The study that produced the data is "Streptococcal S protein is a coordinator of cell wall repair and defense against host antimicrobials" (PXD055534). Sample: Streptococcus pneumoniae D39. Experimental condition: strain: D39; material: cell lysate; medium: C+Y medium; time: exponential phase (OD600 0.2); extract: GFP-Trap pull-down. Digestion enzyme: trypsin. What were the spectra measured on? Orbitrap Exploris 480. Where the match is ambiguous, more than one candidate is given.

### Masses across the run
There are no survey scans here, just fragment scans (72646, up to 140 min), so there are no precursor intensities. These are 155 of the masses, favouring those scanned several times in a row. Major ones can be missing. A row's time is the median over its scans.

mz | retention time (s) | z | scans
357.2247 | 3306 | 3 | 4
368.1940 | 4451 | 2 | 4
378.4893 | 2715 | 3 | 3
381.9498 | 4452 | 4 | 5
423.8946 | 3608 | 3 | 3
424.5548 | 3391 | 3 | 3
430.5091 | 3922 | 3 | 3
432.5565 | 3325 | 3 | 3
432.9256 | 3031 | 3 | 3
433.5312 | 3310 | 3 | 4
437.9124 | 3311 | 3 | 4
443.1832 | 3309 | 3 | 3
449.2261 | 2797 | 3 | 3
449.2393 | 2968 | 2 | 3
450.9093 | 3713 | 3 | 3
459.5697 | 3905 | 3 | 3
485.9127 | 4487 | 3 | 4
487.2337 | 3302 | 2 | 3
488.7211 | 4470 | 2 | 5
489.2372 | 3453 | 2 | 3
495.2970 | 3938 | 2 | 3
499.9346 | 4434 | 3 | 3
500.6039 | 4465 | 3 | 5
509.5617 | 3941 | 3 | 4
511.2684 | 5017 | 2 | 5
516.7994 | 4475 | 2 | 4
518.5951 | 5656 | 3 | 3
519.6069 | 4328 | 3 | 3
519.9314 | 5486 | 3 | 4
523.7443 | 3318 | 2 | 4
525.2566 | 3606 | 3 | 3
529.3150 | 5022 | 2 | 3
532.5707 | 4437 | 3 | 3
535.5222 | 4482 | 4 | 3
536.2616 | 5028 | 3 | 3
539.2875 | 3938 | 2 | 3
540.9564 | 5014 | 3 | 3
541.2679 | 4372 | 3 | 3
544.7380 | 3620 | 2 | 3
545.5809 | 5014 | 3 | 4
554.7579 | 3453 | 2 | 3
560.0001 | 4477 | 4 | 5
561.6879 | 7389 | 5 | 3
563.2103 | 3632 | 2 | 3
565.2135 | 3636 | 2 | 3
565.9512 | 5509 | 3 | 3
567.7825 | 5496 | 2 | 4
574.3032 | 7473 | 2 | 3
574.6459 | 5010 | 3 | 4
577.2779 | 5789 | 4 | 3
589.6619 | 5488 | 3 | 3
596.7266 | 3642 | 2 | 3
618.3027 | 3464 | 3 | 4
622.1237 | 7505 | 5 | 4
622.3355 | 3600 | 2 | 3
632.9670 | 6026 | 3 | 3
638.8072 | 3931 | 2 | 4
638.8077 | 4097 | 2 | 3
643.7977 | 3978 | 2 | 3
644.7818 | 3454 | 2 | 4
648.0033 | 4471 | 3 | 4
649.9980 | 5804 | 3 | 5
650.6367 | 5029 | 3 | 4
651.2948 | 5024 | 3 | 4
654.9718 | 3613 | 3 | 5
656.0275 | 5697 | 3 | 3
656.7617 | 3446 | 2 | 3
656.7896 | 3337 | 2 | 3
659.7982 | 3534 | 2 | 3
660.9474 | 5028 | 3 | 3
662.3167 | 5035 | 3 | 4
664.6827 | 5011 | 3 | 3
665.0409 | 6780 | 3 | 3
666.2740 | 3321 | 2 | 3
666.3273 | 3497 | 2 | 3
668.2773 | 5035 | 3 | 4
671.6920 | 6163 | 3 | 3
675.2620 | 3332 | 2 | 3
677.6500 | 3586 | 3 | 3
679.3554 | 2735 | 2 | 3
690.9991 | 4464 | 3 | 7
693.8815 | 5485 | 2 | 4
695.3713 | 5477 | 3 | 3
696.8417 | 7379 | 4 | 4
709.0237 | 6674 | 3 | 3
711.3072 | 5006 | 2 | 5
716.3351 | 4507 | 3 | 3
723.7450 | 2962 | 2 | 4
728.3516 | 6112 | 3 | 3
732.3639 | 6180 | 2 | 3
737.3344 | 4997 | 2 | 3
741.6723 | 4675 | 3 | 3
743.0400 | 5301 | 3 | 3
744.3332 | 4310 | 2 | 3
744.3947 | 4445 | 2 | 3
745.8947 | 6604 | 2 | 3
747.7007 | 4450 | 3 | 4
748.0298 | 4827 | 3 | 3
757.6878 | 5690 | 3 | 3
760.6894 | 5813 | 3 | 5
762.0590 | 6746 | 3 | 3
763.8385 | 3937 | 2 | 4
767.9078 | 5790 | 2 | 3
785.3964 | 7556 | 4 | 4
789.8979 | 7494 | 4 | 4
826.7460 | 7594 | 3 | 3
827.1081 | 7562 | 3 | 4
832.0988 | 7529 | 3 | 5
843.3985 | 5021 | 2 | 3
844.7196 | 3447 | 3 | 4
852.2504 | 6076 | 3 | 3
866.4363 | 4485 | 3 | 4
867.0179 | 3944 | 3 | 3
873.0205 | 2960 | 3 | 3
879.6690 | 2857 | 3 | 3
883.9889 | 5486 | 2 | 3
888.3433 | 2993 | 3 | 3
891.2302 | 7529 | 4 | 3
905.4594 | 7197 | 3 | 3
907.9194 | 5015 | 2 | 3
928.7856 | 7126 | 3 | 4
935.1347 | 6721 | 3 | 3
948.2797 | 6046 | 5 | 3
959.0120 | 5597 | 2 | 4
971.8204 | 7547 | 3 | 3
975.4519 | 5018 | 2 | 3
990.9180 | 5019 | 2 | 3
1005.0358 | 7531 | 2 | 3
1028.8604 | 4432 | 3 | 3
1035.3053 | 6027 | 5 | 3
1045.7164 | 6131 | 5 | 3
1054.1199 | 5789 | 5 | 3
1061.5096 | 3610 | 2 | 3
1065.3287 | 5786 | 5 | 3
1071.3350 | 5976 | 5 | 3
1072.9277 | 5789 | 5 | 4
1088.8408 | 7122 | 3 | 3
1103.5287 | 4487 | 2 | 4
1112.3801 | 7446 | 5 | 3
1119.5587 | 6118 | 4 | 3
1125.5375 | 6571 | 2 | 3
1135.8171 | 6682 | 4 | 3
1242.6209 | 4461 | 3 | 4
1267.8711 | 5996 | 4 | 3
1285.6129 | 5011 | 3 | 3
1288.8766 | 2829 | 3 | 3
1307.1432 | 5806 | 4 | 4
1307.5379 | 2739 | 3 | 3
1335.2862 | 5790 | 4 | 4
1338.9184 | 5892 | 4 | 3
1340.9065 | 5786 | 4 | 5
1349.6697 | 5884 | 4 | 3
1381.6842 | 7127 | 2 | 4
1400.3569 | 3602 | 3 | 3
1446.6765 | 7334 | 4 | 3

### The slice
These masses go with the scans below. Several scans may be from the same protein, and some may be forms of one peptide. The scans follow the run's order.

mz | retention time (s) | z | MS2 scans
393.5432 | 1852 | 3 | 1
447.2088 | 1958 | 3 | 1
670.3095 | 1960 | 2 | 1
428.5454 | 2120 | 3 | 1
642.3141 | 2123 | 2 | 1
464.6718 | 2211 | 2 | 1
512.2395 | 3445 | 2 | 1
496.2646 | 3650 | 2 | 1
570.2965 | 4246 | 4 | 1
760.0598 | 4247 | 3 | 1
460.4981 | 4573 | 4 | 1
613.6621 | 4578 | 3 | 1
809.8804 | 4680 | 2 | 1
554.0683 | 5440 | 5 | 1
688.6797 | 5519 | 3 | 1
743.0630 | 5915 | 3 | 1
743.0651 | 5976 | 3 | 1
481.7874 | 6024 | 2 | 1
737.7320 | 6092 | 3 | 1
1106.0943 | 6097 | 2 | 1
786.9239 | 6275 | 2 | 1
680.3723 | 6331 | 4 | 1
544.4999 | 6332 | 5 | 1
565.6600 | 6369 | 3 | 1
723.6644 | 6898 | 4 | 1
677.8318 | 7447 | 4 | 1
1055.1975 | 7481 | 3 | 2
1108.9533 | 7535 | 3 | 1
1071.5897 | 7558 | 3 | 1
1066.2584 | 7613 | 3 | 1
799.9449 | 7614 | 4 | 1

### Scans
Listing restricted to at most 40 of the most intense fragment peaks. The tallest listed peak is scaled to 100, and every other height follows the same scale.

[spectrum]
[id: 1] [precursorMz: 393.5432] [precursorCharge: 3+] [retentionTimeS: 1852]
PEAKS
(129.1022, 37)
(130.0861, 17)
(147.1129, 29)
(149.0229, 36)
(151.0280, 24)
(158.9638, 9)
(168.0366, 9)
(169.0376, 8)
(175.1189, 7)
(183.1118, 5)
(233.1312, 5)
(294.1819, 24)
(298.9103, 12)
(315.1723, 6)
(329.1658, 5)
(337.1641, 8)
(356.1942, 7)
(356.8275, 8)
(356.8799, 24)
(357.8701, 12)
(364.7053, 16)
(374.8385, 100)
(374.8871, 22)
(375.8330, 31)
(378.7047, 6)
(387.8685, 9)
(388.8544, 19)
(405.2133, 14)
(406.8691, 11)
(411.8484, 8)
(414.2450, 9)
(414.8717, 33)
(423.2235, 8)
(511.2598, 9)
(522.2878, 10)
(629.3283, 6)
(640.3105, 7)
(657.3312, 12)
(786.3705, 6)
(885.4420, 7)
Suggested sequence: RKENEVEFK
ID confidence: 99%
From: ABC transporter, ATP-binding protein (SPD_1167, A0A0H2ZN10)
Fragment matches: 129.10 [y1-H2O] | 130.09 [y1-NH3] | 147.11 [y1] | 294.18 [y2] | 329.17 [b5++] | 378.70 [b6++] | 387.87 [p-NH3+++] | 405.21 [y3-H2O] | 414.25 [b3] | 423.22 [y3] | 511.26 [b4-NH3] | 522.29 [y4] | 640.31 [b5-NH3] | 657.33 [b5] | 885.44 [b7]

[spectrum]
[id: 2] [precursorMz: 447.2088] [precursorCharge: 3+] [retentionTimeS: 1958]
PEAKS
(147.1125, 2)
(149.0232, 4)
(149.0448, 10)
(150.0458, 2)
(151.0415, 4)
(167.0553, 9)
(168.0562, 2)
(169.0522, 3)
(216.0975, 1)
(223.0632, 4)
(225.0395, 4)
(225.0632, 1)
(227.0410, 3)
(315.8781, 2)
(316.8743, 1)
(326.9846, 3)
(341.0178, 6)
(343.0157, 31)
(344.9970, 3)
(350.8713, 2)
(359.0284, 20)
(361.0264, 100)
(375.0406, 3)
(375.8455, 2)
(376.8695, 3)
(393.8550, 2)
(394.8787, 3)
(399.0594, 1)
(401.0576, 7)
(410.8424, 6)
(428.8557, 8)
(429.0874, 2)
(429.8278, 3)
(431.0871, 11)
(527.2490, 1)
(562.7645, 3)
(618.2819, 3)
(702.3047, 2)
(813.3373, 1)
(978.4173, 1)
Suggested sequence: SQATREEDFEK
ID confidence: 90%
From: ATP-dependent Clp protease ATP-binding subunit ClpE (clpE, P35594)
Fragment matches: 147.11 [y1] | 216.10 [b2] | 527.25 [y8++] | 562.76 [y9++] | 618.28 [y10-NH3++]

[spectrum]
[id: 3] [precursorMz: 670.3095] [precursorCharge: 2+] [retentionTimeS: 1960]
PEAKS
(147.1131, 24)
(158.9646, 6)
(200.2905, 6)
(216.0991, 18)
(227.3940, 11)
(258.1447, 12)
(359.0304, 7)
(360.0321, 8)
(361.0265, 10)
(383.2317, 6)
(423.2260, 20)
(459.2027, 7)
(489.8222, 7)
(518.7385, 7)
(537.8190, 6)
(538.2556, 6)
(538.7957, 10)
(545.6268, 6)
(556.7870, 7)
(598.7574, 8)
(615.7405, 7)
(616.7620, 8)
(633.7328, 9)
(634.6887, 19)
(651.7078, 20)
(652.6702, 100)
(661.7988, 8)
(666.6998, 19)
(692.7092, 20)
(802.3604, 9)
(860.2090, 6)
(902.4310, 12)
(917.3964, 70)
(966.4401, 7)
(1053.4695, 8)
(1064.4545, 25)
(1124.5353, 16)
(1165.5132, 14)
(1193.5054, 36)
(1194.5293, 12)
Suggested sequence: SQATREEDFEK
ID confidence: 99%
From: ATP-dependent Clp protease ATP-binding subunit ClpE (clpE, P35594)
Fragment matches: 147.11 [y1] | 216.10 [b2] | 258.14 [y2-H2O] | 423.23 [y3] | 459.20 [b8++] | 518.74 [y8-NH3++] | 538.26 [y4] | 661.80 [p-NH3++] | 802.36 [b7] | 917.40 [b8] | 1053.47 [y8] | 1064.45 [b9] | 1124.54 [y9] | 1165.51 [a10] | 1193.51 [b10]

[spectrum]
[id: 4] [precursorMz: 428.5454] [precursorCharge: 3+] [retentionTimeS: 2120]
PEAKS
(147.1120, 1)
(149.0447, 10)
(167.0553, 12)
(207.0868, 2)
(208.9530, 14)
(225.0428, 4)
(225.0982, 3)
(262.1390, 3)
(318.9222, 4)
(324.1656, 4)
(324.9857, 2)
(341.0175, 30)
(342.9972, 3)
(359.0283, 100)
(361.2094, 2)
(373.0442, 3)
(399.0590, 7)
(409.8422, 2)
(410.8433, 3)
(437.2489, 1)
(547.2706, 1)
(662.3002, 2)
Suggested sequence: SHVIGQDDAVDK
ID confidence: 90%
From: ATP-dependent Clp protease ATP-binding subunit ClpE (clpE, P35594)
Fragment matches: 147.11 [y1] | 207.09 [b2-H2O] | 225.10 [b2] | 262.14 [y2] | 324.17 [b3] | 361.21 [y3] | 437.25 [b4] | 547.27 [y5] | 662.30 [y6]

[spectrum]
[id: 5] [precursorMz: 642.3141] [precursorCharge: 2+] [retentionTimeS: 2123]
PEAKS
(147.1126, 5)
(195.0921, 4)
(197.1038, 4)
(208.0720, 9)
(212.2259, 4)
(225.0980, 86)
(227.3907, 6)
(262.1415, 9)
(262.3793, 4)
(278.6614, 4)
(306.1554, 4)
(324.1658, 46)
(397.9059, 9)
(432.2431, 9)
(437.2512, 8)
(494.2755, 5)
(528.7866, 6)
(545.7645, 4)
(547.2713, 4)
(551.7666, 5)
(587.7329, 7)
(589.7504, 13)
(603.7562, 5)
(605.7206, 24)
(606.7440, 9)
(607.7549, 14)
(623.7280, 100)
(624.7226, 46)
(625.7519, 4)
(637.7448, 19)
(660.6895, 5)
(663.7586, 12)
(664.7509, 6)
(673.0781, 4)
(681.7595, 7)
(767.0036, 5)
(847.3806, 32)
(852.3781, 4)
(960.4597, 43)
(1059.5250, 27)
Same neutral mass as scan 4, in a different charge state and at about the same time. Shared peaks include that scan's b2, b3, b4, y1, y2 and y5.
Suggested sequence: SHVIGQDDAVDK
ID confidence: 99%
From: ATP-dependent Clp protease ATP-binding subunit ClpE (clpE, P35594)
Fragment matches: 147.11 [y1] | 197.10 [a2] | 225.10 [b2] | 262.14 [y2] | 306.16 [b3-H2O] | 324.17 [b3] | 432.24 [y4] | 437.25 [b4] | 494.28 [b5] | 547.27 [y5] | 847.38 [y8] | 852.38 [b8] | 960.46 [y9] | 1059.53 [y10]

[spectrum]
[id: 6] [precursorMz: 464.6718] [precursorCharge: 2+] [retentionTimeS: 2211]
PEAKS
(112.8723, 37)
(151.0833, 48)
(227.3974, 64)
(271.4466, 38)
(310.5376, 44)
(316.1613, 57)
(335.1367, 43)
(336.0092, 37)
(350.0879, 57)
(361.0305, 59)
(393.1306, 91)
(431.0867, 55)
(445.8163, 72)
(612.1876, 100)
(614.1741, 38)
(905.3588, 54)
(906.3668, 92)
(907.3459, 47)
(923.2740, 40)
Suggested sequence: no peptide assigned

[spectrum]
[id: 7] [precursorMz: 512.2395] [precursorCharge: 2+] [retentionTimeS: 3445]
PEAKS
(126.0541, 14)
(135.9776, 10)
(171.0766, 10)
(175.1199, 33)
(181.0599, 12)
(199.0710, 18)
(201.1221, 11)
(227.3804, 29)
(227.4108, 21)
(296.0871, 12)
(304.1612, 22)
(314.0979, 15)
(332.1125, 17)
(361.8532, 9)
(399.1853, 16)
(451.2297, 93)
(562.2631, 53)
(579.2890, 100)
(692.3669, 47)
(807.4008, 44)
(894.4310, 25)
Suggested sequence: ESDLQFER
ID confidence: 99%
From: Phosphoglycerate mutase family protein (SPD_0222, A0A0H2ZPG4)
Fragment matches: 175.12 [y1] | 199.07 [b2-H2O] | 304.16 [y2] | 314.10 [b3-H2O] | 332.11 [b3] | 451.23 [y3] | 562.26 [y4-NH3] | 579.29 [y4] | 692.37 [y5] | 807.40 [y6] | 894.43 [y7]

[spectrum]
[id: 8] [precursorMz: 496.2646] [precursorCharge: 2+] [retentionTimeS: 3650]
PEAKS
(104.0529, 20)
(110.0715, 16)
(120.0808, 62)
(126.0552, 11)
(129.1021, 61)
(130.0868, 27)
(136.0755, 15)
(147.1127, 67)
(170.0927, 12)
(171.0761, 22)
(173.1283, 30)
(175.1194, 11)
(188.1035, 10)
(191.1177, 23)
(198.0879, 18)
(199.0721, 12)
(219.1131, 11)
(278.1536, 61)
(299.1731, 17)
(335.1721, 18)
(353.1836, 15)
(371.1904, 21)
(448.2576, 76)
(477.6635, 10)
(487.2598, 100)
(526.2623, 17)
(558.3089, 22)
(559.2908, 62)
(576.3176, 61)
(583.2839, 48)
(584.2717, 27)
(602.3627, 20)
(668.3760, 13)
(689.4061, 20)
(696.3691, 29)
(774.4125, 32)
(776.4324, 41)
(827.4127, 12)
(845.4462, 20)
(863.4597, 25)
Suggested sequence: QSSIQGIMK
ID confidence: 99%
From: UDP-glucose 6-dehydrogenase (cps2K, Q9ZIH8)
Fragment matches: 104.05 [immonium M] | 129.10 [y1-H2O] | 130.09 [y1-NH3] | 147.11 [y1] | 188.10 [a2] | 198.09 [b2-H2O] | 199.07 [b2-NH3] | 278.15 [y2] | 299.17 [IQG internal] | 448.26 [y4] | 487.26 [p-H2O++] | 526.26 [b5-H2O] | 559.29 [y5-NH3] | 576.32 [y5] | 583.28 [b6-H2O] | 584.27 [b6-NH3] | 689.41 [y6] | 696.37 [b7-H2O] | 776.43 [y7] | 827.41 [b8-H2O] | 845.45 [y8-H2O] | 863.46 [y8]

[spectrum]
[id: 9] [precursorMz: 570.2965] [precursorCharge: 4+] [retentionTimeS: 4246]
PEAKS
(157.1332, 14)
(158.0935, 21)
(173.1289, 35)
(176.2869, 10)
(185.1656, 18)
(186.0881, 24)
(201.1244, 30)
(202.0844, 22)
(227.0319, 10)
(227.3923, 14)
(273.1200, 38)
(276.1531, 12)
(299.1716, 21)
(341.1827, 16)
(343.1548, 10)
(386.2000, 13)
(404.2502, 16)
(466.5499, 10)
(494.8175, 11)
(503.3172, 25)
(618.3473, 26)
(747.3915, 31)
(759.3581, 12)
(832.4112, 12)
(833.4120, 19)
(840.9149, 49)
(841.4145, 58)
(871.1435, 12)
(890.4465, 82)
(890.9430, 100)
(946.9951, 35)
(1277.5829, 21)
Suggested sequence: LSNAIVANRYDNSLEDVKEK
ID confidence: 90%
From: UDP-glucose 6-dehydrogenase (cps2K, Q9ZIH8)
Fragment matches: 158.09 [NA-CO internal] | 173.13 [a2] | 186.09 [NA internal] | 201.12 [b2] | 202.08 [SN internal] | 273.12 [SNA internal] | 276.15 [y2] | 299.17 [NAI internal] | 386.20 [b4] | 404.25 [y3] | 503.32 [y4] | 618.35 [y5] | 747.39 [y6] | 832.41 [y14-NH3++] | 840.91 [y14++] | 841.41 [y14++ 13C] | 890.45 [y15++] | 890.94 [y15++ 13C] | 947.00 [y16++]

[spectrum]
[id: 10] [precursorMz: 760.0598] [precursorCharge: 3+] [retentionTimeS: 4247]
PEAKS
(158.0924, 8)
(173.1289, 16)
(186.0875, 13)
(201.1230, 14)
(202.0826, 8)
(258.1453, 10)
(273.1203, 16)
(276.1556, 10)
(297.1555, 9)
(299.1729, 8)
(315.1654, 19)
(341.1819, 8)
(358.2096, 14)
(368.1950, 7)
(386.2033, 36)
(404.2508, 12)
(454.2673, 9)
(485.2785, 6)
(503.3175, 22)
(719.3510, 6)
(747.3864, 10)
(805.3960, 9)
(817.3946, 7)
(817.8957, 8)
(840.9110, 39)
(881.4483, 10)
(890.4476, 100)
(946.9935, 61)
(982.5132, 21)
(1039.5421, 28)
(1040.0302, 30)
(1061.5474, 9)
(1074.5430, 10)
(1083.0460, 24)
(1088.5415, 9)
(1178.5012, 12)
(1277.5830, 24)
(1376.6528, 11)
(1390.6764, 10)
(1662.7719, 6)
Same neutral mass as scan 9, at another charge and at about the same time. Shared peaks include scan 9's b4, y2, y3, y4, y6, y14++, y15++ and y16++.
Suggested sequence: LSNAIVANRYDNSLEDVKEK
ID confidence: 99%
From: UDP-glucose 6-dehydrogenase (cps2K, Q9ZIH8)
Fragment matches: 158.09 [NA-CO internal] | 173.13 [a2] | 186.09 [NA internal] | 201.12 [b2] | 202.08 [SN internal] | 258.15 [y2-H2O] | 273.12 [SNA internal] | 276.16 [y2] | 297.16 [b3-H2O] | 299.17 [NAI internal] | 315.17 [b3] | 358.21 [a4] | 368.20 [b4-H2O] | 386.20 [b4] | 404.25 [y3] | 503.32 [y4] | 747.39 [y6] | 805.40 [y13++] | 840.91 [y14++] | 881.45 [y15-H2O++] | 890.45 [y15++] | 946.99 [y16++] | 982.51 [y17++] | 1039.54 [y18++] | 1061.55 [y9] | 1074.54 [y19-NH3++] | 1083.05 [y19++]

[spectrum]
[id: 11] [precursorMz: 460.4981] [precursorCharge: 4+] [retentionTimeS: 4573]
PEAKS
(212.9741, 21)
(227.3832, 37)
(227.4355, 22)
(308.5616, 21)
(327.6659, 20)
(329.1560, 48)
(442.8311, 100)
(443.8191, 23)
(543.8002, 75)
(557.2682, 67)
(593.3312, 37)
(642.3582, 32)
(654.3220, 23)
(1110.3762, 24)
Suggested sequence: RGDIDPVIGRDDEIIR
ID confidence: 90%
From: ATP-dependent Clp protease ATP-binding subunit ClpE (clpE, P35594)
Fragment matches: 327.67 [b6++] | 329.16 [b3] | 543.80 [y9++] | 557.27 [b5] | 593.33 [y10++] | 654.32 [b6]

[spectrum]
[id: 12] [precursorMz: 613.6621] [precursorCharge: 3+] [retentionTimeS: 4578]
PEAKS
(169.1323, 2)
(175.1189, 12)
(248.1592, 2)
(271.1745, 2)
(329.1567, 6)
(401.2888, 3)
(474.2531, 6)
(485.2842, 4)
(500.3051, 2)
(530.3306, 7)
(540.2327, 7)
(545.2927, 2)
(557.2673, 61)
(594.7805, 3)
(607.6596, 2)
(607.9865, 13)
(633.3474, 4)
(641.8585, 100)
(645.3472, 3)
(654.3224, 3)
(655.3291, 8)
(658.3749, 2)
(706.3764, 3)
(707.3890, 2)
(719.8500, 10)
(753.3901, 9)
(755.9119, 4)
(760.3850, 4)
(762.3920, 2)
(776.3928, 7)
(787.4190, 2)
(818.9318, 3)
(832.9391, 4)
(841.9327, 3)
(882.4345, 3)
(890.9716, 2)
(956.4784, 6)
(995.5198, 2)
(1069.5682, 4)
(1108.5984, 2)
Same neutral mass as scan 11, at another charge and at about the same time. The peaks in common include that scan's b3, b5 and b6.
Suggested sequence: RGDIDPVIGRDDEIIR
ID confidence: 99%
From: ATP-dependent Clp protease ATP-binding subunit ClpE (clpE, P35594)
Fragment matches: 175.12 [y1] | 271.17 [y2-NH3] | 329.16 [b3] | 401.29 [y3] | 530.33 [y4] | 557.27 [b5] | 607.66 [p-H2O+++] | 607.99 [p-NH3+++] | 633.35 [y11-NH3++] | 641.86 [y11++] | 654.32 [b6] | 655.33 [b12++] | 719.85 [b13++] | 753.39 [b7] | 755.91 [y13++] | 760.39 [y6] | 776.39 [b14++] | 832.94 [b15++] | 841.93 [y15++] | 956.48 [y8-NH3] | 1069.57 [y9-NH3]

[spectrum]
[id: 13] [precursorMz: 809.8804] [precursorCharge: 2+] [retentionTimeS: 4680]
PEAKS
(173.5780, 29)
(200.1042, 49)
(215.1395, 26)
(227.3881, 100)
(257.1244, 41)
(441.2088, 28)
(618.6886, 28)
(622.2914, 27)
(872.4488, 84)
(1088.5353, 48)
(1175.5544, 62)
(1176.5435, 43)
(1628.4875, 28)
Suggested sequence: AQGWSDTPLTAEGER selected as M+1
ID confidence: 90%
From: Phosphoglycerate mutase family protein (SPD_0222, A0A0H2ZPG4)
Fragment matches: 200.10 [b2] | 215.14 [LT internal] | 257.12 [b3] | 872.45 [y8] | 1088.54 [y10] | 1175.55 [y11]

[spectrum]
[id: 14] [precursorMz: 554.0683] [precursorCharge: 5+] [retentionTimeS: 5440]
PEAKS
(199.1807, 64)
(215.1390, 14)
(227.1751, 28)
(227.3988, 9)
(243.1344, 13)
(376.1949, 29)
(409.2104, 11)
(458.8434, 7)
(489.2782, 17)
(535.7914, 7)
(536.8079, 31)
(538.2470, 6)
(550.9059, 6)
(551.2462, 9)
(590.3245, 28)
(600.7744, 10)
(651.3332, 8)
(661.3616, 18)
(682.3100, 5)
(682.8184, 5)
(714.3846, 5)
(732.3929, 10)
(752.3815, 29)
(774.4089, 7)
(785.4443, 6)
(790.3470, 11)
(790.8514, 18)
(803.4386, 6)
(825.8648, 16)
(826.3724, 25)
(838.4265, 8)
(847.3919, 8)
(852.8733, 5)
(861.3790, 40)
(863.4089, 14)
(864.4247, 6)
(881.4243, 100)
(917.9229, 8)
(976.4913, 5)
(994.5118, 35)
Suggested sequence: KYEDYHHVQYTDAAIEAAATLSNR
ID confidence: 99%
From: ATP-dependent Clp protease ATP-binding subunit ClpE (clpE, P35594)
Fragment matches: 376.19 [y3] | 489.28 [y4] | 550.91 [b13+++] | 590.32 [y5] | 600.77 [b9++] | 661.36 [y6] | 682.31 [b10++] | 714.38 [y7-H2O] | 732.39 [y7] | 790.35 [b12++] | 790.85 [b12++ 13C] | 803.44 [y8] | 825.86 [b13++] | 826.37 [b13++ 13C] | 852.87 [b14-NH3++] | 861.38 [b14++] | 917.92 [b15++]

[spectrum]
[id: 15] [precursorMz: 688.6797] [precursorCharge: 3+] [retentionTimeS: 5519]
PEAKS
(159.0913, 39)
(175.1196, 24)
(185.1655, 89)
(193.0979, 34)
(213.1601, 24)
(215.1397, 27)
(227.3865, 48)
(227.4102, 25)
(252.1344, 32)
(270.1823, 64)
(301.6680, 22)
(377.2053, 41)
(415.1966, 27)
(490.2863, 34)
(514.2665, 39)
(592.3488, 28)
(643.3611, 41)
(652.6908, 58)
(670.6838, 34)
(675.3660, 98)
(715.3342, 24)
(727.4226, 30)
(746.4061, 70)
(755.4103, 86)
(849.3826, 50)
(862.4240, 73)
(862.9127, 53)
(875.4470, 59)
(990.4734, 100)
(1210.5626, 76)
Suggested sequence: LVGAPPGYVGYDEAGQLTEK
ID confidence: 99%
From: ATP-dependent Clp protease ATP-binding subunit ClpE (clpE, P35594)
Fragment matches: 185.17 [a2] | 213.16 [b2] | 215.14 [LT internal] | 252.13 [PPG internal] | 270.18 [b3] | 377.21 [y3] | 415.20 [PPGY internal] | 490.29 [y4] | 514.27 [PPGYV internal] | 592.35 [b7] | 675.37 [y6] | 746.41 [y7] | 755.41 [b8] | 862.42 [y16++] | 875.45 [y8] | 990.47 [y9] | 1210.56 [y11]

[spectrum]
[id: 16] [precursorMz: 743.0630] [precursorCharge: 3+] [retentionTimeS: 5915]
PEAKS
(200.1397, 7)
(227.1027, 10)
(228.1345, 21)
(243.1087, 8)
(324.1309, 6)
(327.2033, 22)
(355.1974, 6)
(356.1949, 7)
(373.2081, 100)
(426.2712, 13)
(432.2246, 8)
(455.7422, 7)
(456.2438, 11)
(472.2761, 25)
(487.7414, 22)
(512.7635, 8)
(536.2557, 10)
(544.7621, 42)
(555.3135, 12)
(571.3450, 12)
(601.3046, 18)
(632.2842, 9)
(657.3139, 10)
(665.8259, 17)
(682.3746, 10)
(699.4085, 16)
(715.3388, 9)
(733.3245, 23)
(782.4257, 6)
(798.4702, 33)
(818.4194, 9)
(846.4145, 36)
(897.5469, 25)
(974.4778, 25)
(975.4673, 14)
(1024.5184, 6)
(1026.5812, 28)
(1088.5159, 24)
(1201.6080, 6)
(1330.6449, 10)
Suggested sequence: M[+15.9949]GGDRVTIQNLEVVQVVPEK
ID confidence: 99%
From: Large ribosomal subunit protein uL3 (rplC, Q04MN6)
Fragment matches: 200.14 [NL-CO internal] | 227.10 [PE internal] | 228.13 [NL internal] | 243.11 [QN internal] | 327.20 [VVQ internal] | 355.20 [y3-H2O] | 356.19 [IQN internal] | 373.21 [y3] | 426.27 [VVQV internal] | 456.24 [NLEV internal] | 472.28 [y4] | 487.74 [b9++] | 536.26 [b10-NH3++] | 544.76 [b10++] | 571.35 [y5] | 601.30 [b11++] | 632.28 [b6] | 657.31 [b12-NH3++] | 665.83 [b12++] | 682.37 [y6-NH3] | 699.41 [y6] | 733.32 [b7] | 798.47 [y7] | 818.42 [a8] | 846.41 [b8] | 897.55 [y8] | 974.48 [b9] | 1024.52 [b10-CH4SO] | 1026.58 [y9] | 1088.52 [b10] | 1201.61 [b11] | 1330.64 [b12]

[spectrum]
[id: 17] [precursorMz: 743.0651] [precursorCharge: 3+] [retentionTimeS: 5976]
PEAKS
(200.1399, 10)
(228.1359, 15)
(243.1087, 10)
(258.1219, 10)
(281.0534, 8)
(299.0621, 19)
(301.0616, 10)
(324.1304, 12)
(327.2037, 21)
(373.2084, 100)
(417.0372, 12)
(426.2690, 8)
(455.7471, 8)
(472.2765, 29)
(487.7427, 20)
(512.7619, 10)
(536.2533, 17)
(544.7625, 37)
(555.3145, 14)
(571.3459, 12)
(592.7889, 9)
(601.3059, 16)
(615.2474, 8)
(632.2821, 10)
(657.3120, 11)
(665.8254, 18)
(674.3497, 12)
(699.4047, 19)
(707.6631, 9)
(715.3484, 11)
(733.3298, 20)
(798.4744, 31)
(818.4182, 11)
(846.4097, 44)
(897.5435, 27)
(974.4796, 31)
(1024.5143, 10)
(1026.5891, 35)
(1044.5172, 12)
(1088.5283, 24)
The same precursor as scan 16. Shared peaks include that scan's b12++, y3, y4, y5, y6, y7, y8 and y9.
Suggested sequence: M[+15.9949]GGDRVTIQNLEVVQVVPEK
ID confidence: 99%
From: Large ribosomal subunit protein uL3 (rplC, Q04MN6)
Fragment matches: 200.14 [NL-CO internal] | 228.14 [NL internal] | 243.11 [QN internal] | 327.20 [VVQ internal] | 373.21 [y3] | 426.27 [VVQV internal] | 472.28 [y4] | 487.74 [b9++] | 536.25 [b10-NH3++] | 544.76 [b10++] | 571.35 [y5] | 592.79 [b11-NH3++] | 601.31 [b11++] | 632.28 [b6] | 657.31 [b12-NH3++] | 665.83 [b12++] | 699.40 [y6] | 733.33 [b7] | 798.47 [y7] | 818.42 [a8] | 846.41 [b8] | 897.54 [y8] | 974.48 [b9] | 1024.51 [b10-CH4SO] | 1026.59 [y9] | 1088.53 [b10]

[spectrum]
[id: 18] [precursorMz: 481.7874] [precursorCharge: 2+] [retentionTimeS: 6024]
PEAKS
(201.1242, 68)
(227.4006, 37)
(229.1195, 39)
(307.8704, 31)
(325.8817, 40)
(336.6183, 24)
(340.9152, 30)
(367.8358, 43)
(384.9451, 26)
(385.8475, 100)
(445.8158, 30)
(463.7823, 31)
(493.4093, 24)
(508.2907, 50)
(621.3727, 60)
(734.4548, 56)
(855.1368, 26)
Suggested sequence: DIIIGIYR
ID confidence: 90%
From: UDP-glucose 6-dehydrogenase (cps2K, Q9ZIH8)
Fragment matches: 201.12 [a2] | 229.12 [b2] | 508.29 [y4] | 621.37 [y5] | 734.45 [y6]

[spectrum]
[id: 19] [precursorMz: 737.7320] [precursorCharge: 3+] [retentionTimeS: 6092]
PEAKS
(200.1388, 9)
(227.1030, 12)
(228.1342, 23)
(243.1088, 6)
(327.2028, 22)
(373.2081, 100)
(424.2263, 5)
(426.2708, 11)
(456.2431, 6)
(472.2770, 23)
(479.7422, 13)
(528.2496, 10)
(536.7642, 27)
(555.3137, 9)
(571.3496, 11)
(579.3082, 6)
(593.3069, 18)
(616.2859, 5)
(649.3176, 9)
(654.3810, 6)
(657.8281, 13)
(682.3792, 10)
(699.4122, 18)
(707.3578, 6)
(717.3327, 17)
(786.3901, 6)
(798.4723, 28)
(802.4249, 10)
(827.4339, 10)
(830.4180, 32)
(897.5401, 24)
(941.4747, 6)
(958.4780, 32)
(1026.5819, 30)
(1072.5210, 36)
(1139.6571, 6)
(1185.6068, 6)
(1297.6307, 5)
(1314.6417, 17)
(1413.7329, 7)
Against scan 16, the neutral mass is about 15.99 Da lighter. Recurring here: scan 16's y3, y4, y5, y7, y8 and y9. Shifted by that mass, divided by the ion's charge: scan 16's b6 to 616.29, b7 to 717.33, b8 to 830.42, b9 to 958.48, b9++ to 479.74.
Suggested sequence: MGGDRVTIQNLEVVQVVPEK
ID confidence: 99%
From: Large ribosomal subunit protein uL3 (rplC, Q04MN6)
Fragment matches: 200.14 [NL-CO internal] | 227.10 [PE internal] | 228.13 [NL internal] | 243.11 [QN internal] | 327.20 [VVQ internal] | 373.21 [y3] | 426.27 [VVQV internal] | 456.24 [NLEV internal] | 472.28 [y4] | 479.74 [b9++] | 528.25 [b10-NH3++] | 536.76 [b10++] | 571.35 [y5] | 593.31 [b11++] | 616.29 [b6] | 649.32 [b12-NH3++] | 657.83 [b12++] | 682.38 [y6-NH3] | 707.36 [b13++] | 717.33 [b7] | 798.47 [y7] | 802.42 [a8] | 830.42 [b8] | 897.54 [y8] | 958.48 [b9] | 1026.58 [y9] | 1072.52 [b10] | 1139.66 [y10] | 1185.61 [b11] | 1297.63 [b12-NH3] | 1314.64 [b12]

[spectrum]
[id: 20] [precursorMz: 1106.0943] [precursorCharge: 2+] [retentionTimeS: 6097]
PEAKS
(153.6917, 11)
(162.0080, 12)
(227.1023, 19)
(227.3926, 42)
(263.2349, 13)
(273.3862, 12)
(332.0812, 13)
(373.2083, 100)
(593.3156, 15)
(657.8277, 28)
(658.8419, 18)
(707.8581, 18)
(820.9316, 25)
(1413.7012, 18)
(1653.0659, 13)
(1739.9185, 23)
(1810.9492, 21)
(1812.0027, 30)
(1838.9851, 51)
Same neutral mass as scan 19, at another charge and at about the same time. Recurring here: scan 19's b11++, b12++ and y3.
Suggested sequence: MGGDRVTIQNLEVVQVVPEK
ID confidence: 90%
From: Large ribosomal subunit protein uL3 (rplC, Q04MN6)
Fragment matches: 227.10 [PE internal] | 373.21 [y3] | 593.32 [b11++] | 657.83 [b12++] | 820.93 [b15++] | 1413.70 [b13] | 1739.92 [b16] | 1838.99 [b17]

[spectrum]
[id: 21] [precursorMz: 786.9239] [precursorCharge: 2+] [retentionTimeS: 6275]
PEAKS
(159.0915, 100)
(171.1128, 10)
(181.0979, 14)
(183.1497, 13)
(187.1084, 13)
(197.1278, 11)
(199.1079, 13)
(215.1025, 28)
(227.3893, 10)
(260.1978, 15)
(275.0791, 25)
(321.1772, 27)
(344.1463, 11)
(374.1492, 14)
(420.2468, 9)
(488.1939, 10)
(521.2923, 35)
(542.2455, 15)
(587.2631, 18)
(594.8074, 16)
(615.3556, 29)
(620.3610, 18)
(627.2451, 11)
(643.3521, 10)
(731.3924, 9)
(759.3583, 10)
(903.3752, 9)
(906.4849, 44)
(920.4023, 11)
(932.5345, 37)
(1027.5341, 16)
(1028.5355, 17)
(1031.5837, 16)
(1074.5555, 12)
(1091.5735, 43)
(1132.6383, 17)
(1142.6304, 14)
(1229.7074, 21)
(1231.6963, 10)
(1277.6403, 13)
Suggested sequence: VDEPTVDETITILK
ID confidence: 90%
From: ATP-dependent Clp protease ATP-binding subunit ClpE (clpE, P35594)
Fragment matches: 187.11 [a2] | 215.10 [b2] | 260.20 [y2] | 344.15 [b3] | 542.25 [b5] | 615.36 [y11++] | 932.53 [y8] | 1031.58 [y9] | 1132.64 [y10] | 1229.71 [y11]

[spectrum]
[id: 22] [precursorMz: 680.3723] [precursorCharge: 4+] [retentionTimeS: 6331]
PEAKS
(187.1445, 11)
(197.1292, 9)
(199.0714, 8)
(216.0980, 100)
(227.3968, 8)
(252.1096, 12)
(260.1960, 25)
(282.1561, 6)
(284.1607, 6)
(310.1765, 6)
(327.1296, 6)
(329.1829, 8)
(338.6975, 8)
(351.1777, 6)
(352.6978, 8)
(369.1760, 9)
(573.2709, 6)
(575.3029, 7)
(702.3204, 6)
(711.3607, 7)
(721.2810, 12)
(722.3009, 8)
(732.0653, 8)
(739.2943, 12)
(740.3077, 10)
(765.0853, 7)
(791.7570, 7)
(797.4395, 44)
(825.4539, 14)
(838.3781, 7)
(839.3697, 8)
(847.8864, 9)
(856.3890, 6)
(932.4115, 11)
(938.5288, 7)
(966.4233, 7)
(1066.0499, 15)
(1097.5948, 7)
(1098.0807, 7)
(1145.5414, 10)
Suggested sequence: TNIPVGDLKEKEQSQLIHLAEDLK
ID confidence: 90%
From: ATP-dependent Clp protease ATP-binding subunit ClpE (clpE, P35594)
Fragment matches: 197.13 [PV internal] | 199.07 [b2-NH3] | 216.10 [b2] | 260.20 [y2] | 329.18 [b3] | 369.18 [PVGD internal] | 575.30 [y5] | 732.07 [y19+++] | 765.09 [y20+++] | 797.44 [y21+++] | 825.45 [y7] | 938.53 [b9] | 1097.59 [y19++]

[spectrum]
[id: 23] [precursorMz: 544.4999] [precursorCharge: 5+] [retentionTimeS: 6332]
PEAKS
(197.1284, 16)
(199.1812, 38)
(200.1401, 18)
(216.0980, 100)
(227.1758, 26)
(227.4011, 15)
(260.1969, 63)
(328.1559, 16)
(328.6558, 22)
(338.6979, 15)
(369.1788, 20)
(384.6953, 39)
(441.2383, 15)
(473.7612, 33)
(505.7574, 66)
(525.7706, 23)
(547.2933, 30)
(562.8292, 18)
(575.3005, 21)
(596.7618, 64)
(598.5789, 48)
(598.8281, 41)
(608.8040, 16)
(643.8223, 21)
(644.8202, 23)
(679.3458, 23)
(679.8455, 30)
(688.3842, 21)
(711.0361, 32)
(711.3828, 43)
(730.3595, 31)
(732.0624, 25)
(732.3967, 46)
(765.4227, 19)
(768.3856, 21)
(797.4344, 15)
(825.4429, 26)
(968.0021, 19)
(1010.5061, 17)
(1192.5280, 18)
Same neutral mass as scan 22, in a different charge state and at about the same time. Recurring here: that scan's b2, y2, y5, y7, y19+++ and y21+++.
Suggested sequence: TNIPVGDLKEKEQSQLIHLAEDLK
ID confidence: 90%
From: ATP-dependent Clp protease ATP-binding subunit ClpE (clpE, P35594)
Fragment matches: 216.10 [b2] | 260.20 [y2] | 369.18 [PVGD internal] | 525.77 [b10-NH3++] | 575.30 [y5] | 679.35 [b7-H2O] | 688.38 [y6] | 732.06 [y19+++] | 732.40 [y19+++ 13C] | 797.43 [y21+++] | 825.44 [y7]

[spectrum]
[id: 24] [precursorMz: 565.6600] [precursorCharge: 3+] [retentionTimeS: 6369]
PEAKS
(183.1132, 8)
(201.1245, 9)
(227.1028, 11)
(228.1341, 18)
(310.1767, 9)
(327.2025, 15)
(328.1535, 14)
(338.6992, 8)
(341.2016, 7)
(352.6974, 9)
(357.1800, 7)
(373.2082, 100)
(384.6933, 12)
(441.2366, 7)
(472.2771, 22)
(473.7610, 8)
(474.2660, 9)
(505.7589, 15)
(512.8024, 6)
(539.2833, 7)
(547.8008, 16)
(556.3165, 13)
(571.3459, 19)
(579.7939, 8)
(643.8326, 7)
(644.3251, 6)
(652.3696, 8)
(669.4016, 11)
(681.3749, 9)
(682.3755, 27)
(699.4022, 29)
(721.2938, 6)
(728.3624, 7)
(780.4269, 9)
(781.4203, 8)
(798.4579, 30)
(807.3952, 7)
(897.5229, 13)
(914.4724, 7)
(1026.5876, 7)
Against scan 19, this peptide measures about 516.22 Da lighter. Shared peaks include scan 19's y3, y4, y5, y7, y8 and y9. Moved by the same mass: that scan's b10 to 556.32 (b5 here), b11 to 669.40 (b6 here).
Suggested sequence: VTIQNLEVVQVVPEK
ID confidence: 99%
From: Large ribosomal subunit protein uL3 (rplC, Q04MN6)
Fragment matches: 183.11 [b2-H2O] | 201.12 [b2] | 227.10 [PE internal] | 228.13 [NL internal] | 327.20 [VVQ internal] | 341.20 [y6-H2O++] | 357.18 [NLE internal] | 373.21 [y3] | 472.28 [y4] | 539.28 [b5-NH3] | 556.32 [b5] | 571.35 [y5] | 652.37 [b6-NH3] | 669.40 [b6] | 682.38 [y6-NH3] | 699.40 [y6] | 780.43 [b7-H2O] | 781.42 [b7-NH3] | 798.46 [y7] | 897.52 [y8] | 1026.59 [y9]

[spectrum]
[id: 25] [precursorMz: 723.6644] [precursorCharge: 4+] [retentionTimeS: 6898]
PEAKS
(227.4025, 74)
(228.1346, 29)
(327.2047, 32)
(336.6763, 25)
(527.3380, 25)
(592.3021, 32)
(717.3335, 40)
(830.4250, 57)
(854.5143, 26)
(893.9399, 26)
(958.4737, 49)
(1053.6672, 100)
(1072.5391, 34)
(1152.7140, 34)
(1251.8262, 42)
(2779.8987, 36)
Compared with scan 19, the neutral mass is about 680.45 Da heavier. The peaks in common include scan 19's b7, b8, b9 and b10. Shifted by that mass: that scan's y3 to 1053.67 (y9 here), y4 to 1152.71 (y10 here), y5 to 1251.83 (y11 here).
Suggested sequence: MGGDRVTIQNLEVVQVVPEKNVILIK
ID confidence: 90%
From: Large ribosomal subunit protein uL3 (rplC, Q04MN6)
Fragment matches: 228.13 [NL internal] | 327.20 [VVQ internal] | 527.34 [y9++] | 717.33 [b7] | 830.43 [b8] | 958.47 [b9] | 1053.67 [y9] | 1072.54 [b10] | 1152.71 [y10] | 1251.83 [y11]

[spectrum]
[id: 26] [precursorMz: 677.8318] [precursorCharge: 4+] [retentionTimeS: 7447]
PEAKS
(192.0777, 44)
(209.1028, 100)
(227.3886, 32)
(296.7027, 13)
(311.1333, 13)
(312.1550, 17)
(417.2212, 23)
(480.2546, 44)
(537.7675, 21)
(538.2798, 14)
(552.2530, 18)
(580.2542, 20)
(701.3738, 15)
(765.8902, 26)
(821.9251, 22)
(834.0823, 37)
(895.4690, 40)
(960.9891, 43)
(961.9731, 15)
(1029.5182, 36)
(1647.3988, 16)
Suggested sequence: AHPDVMHMFLQVLDDGRLTDGQGR
ID confidence: 90%
From: ATP-dependent Clp protease ATP-binding subunit ClpE (clpE, P35594)
Fragment matches: 209.10 [b2] | 312.16 [PDV internal] | 417.22 [y4] | 480.25 [y9++] | 537.77 [y10++] | 580.25 [PDVMH internal] | 821.93 [y15++] | 834.08 [y22+++] | 895.47 [y16++] | 960.99 [y17++] | 1029.52 [y18++]

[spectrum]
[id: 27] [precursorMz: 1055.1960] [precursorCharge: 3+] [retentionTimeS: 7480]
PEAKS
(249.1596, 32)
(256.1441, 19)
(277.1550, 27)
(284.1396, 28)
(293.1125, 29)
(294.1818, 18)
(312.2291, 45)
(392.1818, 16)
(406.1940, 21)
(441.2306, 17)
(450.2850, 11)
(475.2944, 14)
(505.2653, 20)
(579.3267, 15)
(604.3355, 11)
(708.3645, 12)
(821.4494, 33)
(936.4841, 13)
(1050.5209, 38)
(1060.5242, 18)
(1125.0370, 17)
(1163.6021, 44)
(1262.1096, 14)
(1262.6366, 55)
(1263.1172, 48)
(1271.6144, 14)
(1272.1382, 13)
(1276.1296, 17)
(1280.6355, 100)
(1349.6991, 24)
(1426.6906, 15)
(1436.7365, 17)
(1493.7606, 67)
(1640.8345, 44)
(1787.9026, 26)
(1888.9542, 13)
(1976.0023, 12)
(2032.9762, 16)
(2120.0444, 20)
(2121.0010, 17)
Suggested sequence: VVIYEPTLESGSTFFGSSVINDLEEFKR
ID confidence: 99%
From: UDP-glucose 6-dehydrogenase (cps2K, Q9ZIH8)
Fragment matches: 249.16 [IY-CO internal] | 277.16 [IY internal] | 293.11 [YE internal] | 312.23 [b3] | 450.29 [y3] | 475.29 [b4] | 505.27 [VIYE internal] | 579.33 [y4] | 604.34 [b5] | 708.36 [y5] | 821.45 [y6] | 936.48 [y7] | 1050.52 [y8] | 1060.52 [y19++] | 1125.04 [y20++] | 1163.60 [y9] | 1271.61 [y23-H2O++] | 1272.14 [y23-NH3++] | 1280.64 [y23++] | 1349.70 [y11] | 1426.69 [y25++] | 1436.74 [y12] | 1493.76 [y13] | 1640.83 [y14] | 1787.90 [y15] | 1888.95 [y16] | 1976.00 [y17] | 2032.98 [y18] | 2120.04 [y19]

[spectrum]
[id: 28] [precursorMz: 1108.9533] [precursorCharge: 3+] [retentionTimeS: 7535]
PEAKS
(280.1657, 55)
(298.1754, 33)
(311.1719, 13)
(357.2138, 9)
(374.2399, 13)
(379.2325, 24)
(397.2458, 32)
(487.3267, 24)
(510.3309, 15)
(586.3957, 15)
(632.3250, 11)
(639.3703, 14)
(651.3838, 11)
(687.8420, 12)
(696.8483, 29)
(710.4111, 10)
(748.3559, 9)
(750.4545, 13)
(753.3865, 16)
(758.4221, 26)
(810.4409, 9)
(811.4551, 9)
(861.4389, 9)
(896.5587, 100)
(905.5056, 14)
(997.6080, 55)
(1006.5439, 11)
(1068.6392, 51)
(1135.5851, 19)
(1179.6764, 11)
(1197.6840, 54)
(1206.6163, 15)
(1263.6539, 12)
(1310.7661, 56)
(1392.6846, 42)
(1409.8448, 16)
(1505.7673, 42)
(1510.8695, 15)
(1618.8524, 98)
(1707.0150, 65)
Suggested sequence: KVGMTQIFTEAGELIPVTVIEATPNVVLQVK
ID confidence: 99%
From: Large ribosomal subunit protein uL3 (rplC, Q04MN6)
Fragment matches: 280.17 [PVT-H2O internal] | 298.18 [PVT internal] | 311.17 [PNV internal] | 357.21 [y3-NH3] | 374.24 [y3] | 397.25 [PVTV internal] | 487.33 [y4] | 510.33 [PVTVI internal] | 586.40 [y5] | 632.33 [b12++] | 639.37 [PVTVIE internal] | 651.38 [PNVVLQ internal] | 687.84 [b13-H2O++] | 696.85 [b13++] | 753.39 [b14++] | 758.42 [b7] | 896.56 [y8] | 905.51 [b8] | 997.61 [y9] | 1006.54 [b9] | 1068.64 [y10] | 1135.59 [b10] | 1179.68 [y11-H2O] | 1197.68 [y11] | 1206.62 [b11] | 1263.65 [b12] | 1310.77 [y12] | 1392.68 [b13] | 1409.84 [y13] | 1505.77 [b14] | 1510.87 [y14] | 1618.85 [b15] | 1707.02 [y16]

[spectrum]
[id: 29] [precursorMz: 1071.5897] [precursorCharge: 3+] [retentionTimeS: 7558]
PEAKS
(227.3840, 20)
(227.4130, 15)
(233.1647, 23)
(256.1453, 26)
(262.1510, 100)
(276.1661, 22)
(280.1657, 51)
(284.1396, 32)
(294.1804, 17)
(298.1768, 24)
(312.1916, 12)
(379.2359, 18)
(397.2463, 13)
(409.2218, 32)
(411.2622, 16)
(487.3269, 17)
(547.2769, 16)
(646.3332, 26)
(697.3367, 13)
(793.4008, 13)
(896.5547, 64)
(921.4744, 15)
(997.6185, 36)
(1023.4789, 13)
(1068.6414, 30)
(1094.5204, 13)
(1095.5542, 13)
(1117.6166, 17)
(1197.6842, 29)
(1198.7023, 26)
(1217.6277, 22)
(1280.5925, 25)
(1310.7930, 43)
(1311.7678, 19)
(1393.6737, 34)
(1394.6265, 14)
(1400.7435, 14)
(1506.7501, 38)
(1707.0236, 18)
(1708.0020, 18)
Relative to scan 28, this peptide measures about 112.09 Da lighter. The peaks in common include that scan's y4, y8, y9, y10, y11, y12 and y16. Moved by the same mass: scan 28's b7 to 646.33 (b6 here), b8 to 793.40 (b7 here), b10 to 1023.48 (b9 here), b11 to 1094.52 (b10 here), b13 to 1280.59 (b12 here).
Suggested sequence: VGM[+15.9949]TQIFTEAGELIPVTVIEATPNVVLQVK
ID confidence: 90%
From: Large ribosomal subunit protein uL3 (rplC, Q04MN6)
Fragment matches: 280.17 [PVT-H2O internal] | 298.18 [PVT internal] | 397.25 [PVTV internal] | 411.26 [IPVT internal] | 487.33 [y4] | 646.33 [b6] | 793.40 [b7] | 896.55 [y8] | 997.62 [y9] | 1023.48 [b9] | 1068.64 [y10] | 1094.52 [b10] | 1197.68 [y11] | 1280.59 [b12] | 1310.79 [y12] | 1393.67 [b13] | 1506.75 [b14] | 1707.02 [y16]

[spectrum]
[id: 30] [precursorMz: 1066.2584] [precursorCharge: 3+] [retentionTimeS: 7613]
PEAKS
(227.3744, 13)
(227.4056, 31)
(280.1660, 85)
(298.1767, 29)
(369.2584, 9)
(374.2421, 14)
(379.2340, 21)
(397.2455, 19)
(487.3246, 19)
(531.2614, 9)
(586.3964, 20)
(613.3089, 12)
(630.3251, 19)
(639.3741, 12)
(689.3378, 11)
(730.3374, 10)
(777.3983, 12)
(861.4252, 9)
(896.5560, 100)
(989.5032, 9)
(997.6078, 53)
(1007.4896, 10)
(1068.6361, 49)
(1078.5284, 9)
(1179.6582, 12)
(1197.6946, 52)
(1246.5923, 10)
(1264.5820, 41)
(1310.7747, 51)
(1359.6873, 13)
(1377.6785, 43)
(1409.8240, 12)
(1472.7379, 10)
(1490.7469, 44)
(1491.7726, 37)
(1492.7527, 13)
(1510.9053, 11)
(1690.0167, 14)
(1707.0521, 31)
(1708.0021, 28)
Against scan 29, this peptide measures about 15.99 Da lighter. Shared peaks include scan 29's y4, y8, y9, y10, y11 and y12. Moved by the same mass: scan 29's b6 to 630.33, b7 to 777.40, b9 to 1007.49, b10 to 1078.53, b12 to 1264.58.
Suggested sequence: VGMTQIFTEAGELIPVTVIEATPNVVLQVK
ID confidence: 99%
From: Large ribosomal subunit protein uL3 (rplC, Q04MN6)
Fragment matches: 280.17 [PVT-H2O internal] | 298.18 [PVT internal] | 374.24 [y3] | 397.25 [PVTV internal] | 487.32 [y4] | 586.40 [y5] | 613.31 [b6-NH3] | 630.33 [b6] | 639.37 [PVTVIE internal] | 777.40 [b7] | 861.43 [b8-NH3] | 896.56 [y8] | 997.61 [y9] | 1007.49 [b9] | 1068.64 [y10] | 1078.53 [b10] | 1179.66 [y11-H2O] | 1197.69 [y11] | 1246.59 [b12-H2O] | 1264.58 [b12] | 1310.77 [y12] | 1359.69 [b13-H2O] | 1377.68 [b13] | 1409.82 [y13] | 1472.74 [b14-H2O] | 1490.75 [b14] | 1510.91 [y14]

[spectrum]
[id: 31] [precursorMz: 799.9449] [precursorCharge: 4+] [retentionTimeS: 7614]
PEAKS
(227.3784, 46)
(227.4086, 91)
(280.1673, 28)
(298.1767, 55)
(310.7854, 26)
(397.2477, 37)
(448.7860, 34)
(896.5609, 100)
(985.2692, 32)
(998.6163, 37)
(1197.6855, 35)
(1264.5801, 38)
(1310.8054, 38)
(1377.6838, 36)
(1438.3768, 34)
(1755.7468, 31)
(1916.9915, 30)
Same neutral mass as scan 30, in a different charge state and at about the same time. The peaks in common include scan 30's b12, b13, y8 and y11.
Suggested sequence: VGMTQIFTEAGELIPVTVIEATPNVVLQVK
ID confidence: 60%
Lower-ranked matches: other (40%)
From: Large ribosomal subunit protein uL3 (rplC, Q04MN6), if the peptide is right
Fragment matches: 280.17 [PVT-H2O internal] | 298.18 [PVT internal] | 397.25 [PVTV internal] | 448.79 [y8++] | 896.56 [y8] | 1197.69 [y11] | 1264.58 [b12] | 1377.68 [b13]

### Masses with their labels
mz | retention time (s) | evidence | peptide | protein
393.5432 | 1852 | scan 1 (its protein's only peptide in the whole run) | RKENEVEFK | ABC transporter, ATP-binding protein (A0A0H2ZN10) (rests on one peptide)
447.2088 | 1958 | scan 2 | SQATREEDFEK | clpE
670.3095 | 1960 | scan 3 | SQATREEDFEK | clpE
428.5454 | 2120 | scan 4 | SHVIGQDDAVDK | clpE
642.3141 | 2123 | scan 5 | SHVIGQDDAVDK | clpE
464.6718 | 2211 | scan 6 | no label | -
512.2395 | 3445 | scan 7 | ESDLQFER | Phosphoglycerate mutase family protein (A0A0H2ZPG4)
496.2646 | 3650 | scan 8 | QSSIQGIMK | cps2K
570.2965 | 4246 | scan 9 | LSNAIVANRYDNSLEDVKEK | cps2K
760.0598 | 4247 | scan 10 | LSNAIVANRYDNSLEDVKEK | cps2K
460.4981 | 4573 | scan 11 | RGDIDPVIGRDDEIIR | clpE
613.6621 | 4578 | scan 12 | RGDIDPVIGRDDEIIR | clpE
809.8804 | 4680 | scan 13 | AQGWSDTPLTAEGER selected as M+1 | Phosphoglycerate mutase family protein (A0A0H2ZPG4)
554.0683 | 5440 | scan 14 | KYEDYHHVQYTDAAIEAAATLSNR | clpE
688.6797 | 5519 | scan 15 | LVGAPPGYVGYDEAGQLTEK | clpE
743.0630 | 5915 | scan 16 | M[+15.9949]GGDRVTIQNLEVVQVVPEK | rplC
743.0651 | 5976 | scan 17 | M[+15.9949]GGDRVTIQNLEVVQVVPEK | rplC
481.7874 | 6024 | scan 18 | DIIIGIYR | cps2K
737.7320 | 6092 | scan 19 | MGGDRVTIQNLEVVQVVPEK | rplC
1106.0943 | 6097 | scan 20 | MGGDRVTIQNLEVVQVVPEK | rplC
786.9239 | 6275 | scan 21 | VDEPTVDETITILK | clpE
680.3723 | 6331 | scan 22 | TNIPVGDLKEKEQSQLIHLAEDLK | clpE
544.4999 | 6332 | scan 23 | TNIPVGDLKEKEQSQLIHLAEDLK | clpE
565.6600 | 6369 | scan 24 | VTIQNLEVVQVVPEK | rplC
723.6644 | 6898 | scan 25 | MGGDRVTIQNLEVVQVVPEKNVILIK | rplC
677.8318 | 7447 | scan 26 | AHPDVMHMFLQVLDDGRLTDGQGR | clpE
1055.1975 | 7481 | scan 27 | VVIYEPTLESGSTFFGSSVINDLEEFKR | cps2K
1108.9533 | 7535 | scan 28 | KVGMTQIFTEAGELIPVTVIEATPNVVLQVK | rplC
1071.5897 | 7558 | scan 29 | VGM[+15.9949]TQIFTEAGELIPVTVIEATPNVVLQVK | rplC
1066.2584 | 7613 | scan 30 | VGMTQIFTEAGELIPVTVIEATPNVVLQVK | rplC
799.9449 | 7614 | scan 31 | VGMTQIFTEAGELIPVTVIEATPNVVLQVK (uncertain) | rplC, if the peptide is right

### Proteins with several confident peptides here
- Scans 2, 3, 4, 5, 11, 12, 14, 15, 21, 22, 23 and 26: 8 peptides of ATP-dependent Clp protease ATP-binding subunit ClpE (clpE, P35594). These scans cover residues 126-141, 289-302, 307-330, 376-386, 426-461, 528-547 and 564-587 of its 752 residues.
- Scans 7 and 13: 2 peptides of Phosphoglycerate mutase family protein (SPD_0222, A0A0H2ZPG4). These scans cover residues 22-36 and 47-54 of its 230 residues.
- Scans 8, 9, 10, 18 and 27: 4 peptides of UDP-glucose 6-dehydrogenase (cps2K, Q9ZIH8). These scans cover residues 319-326, 338-346 and 355-402 of its 412 residues.
- Scans 16, 17, 19, 20, 24, 25, 28, 29 and 30: 5 peptides of Large ribosomal subunit protein uL3 (rplC, Q04MN6). These scans cover residues 9-39 and 162-187 of its 208 residues. Scan 31 may belong here too.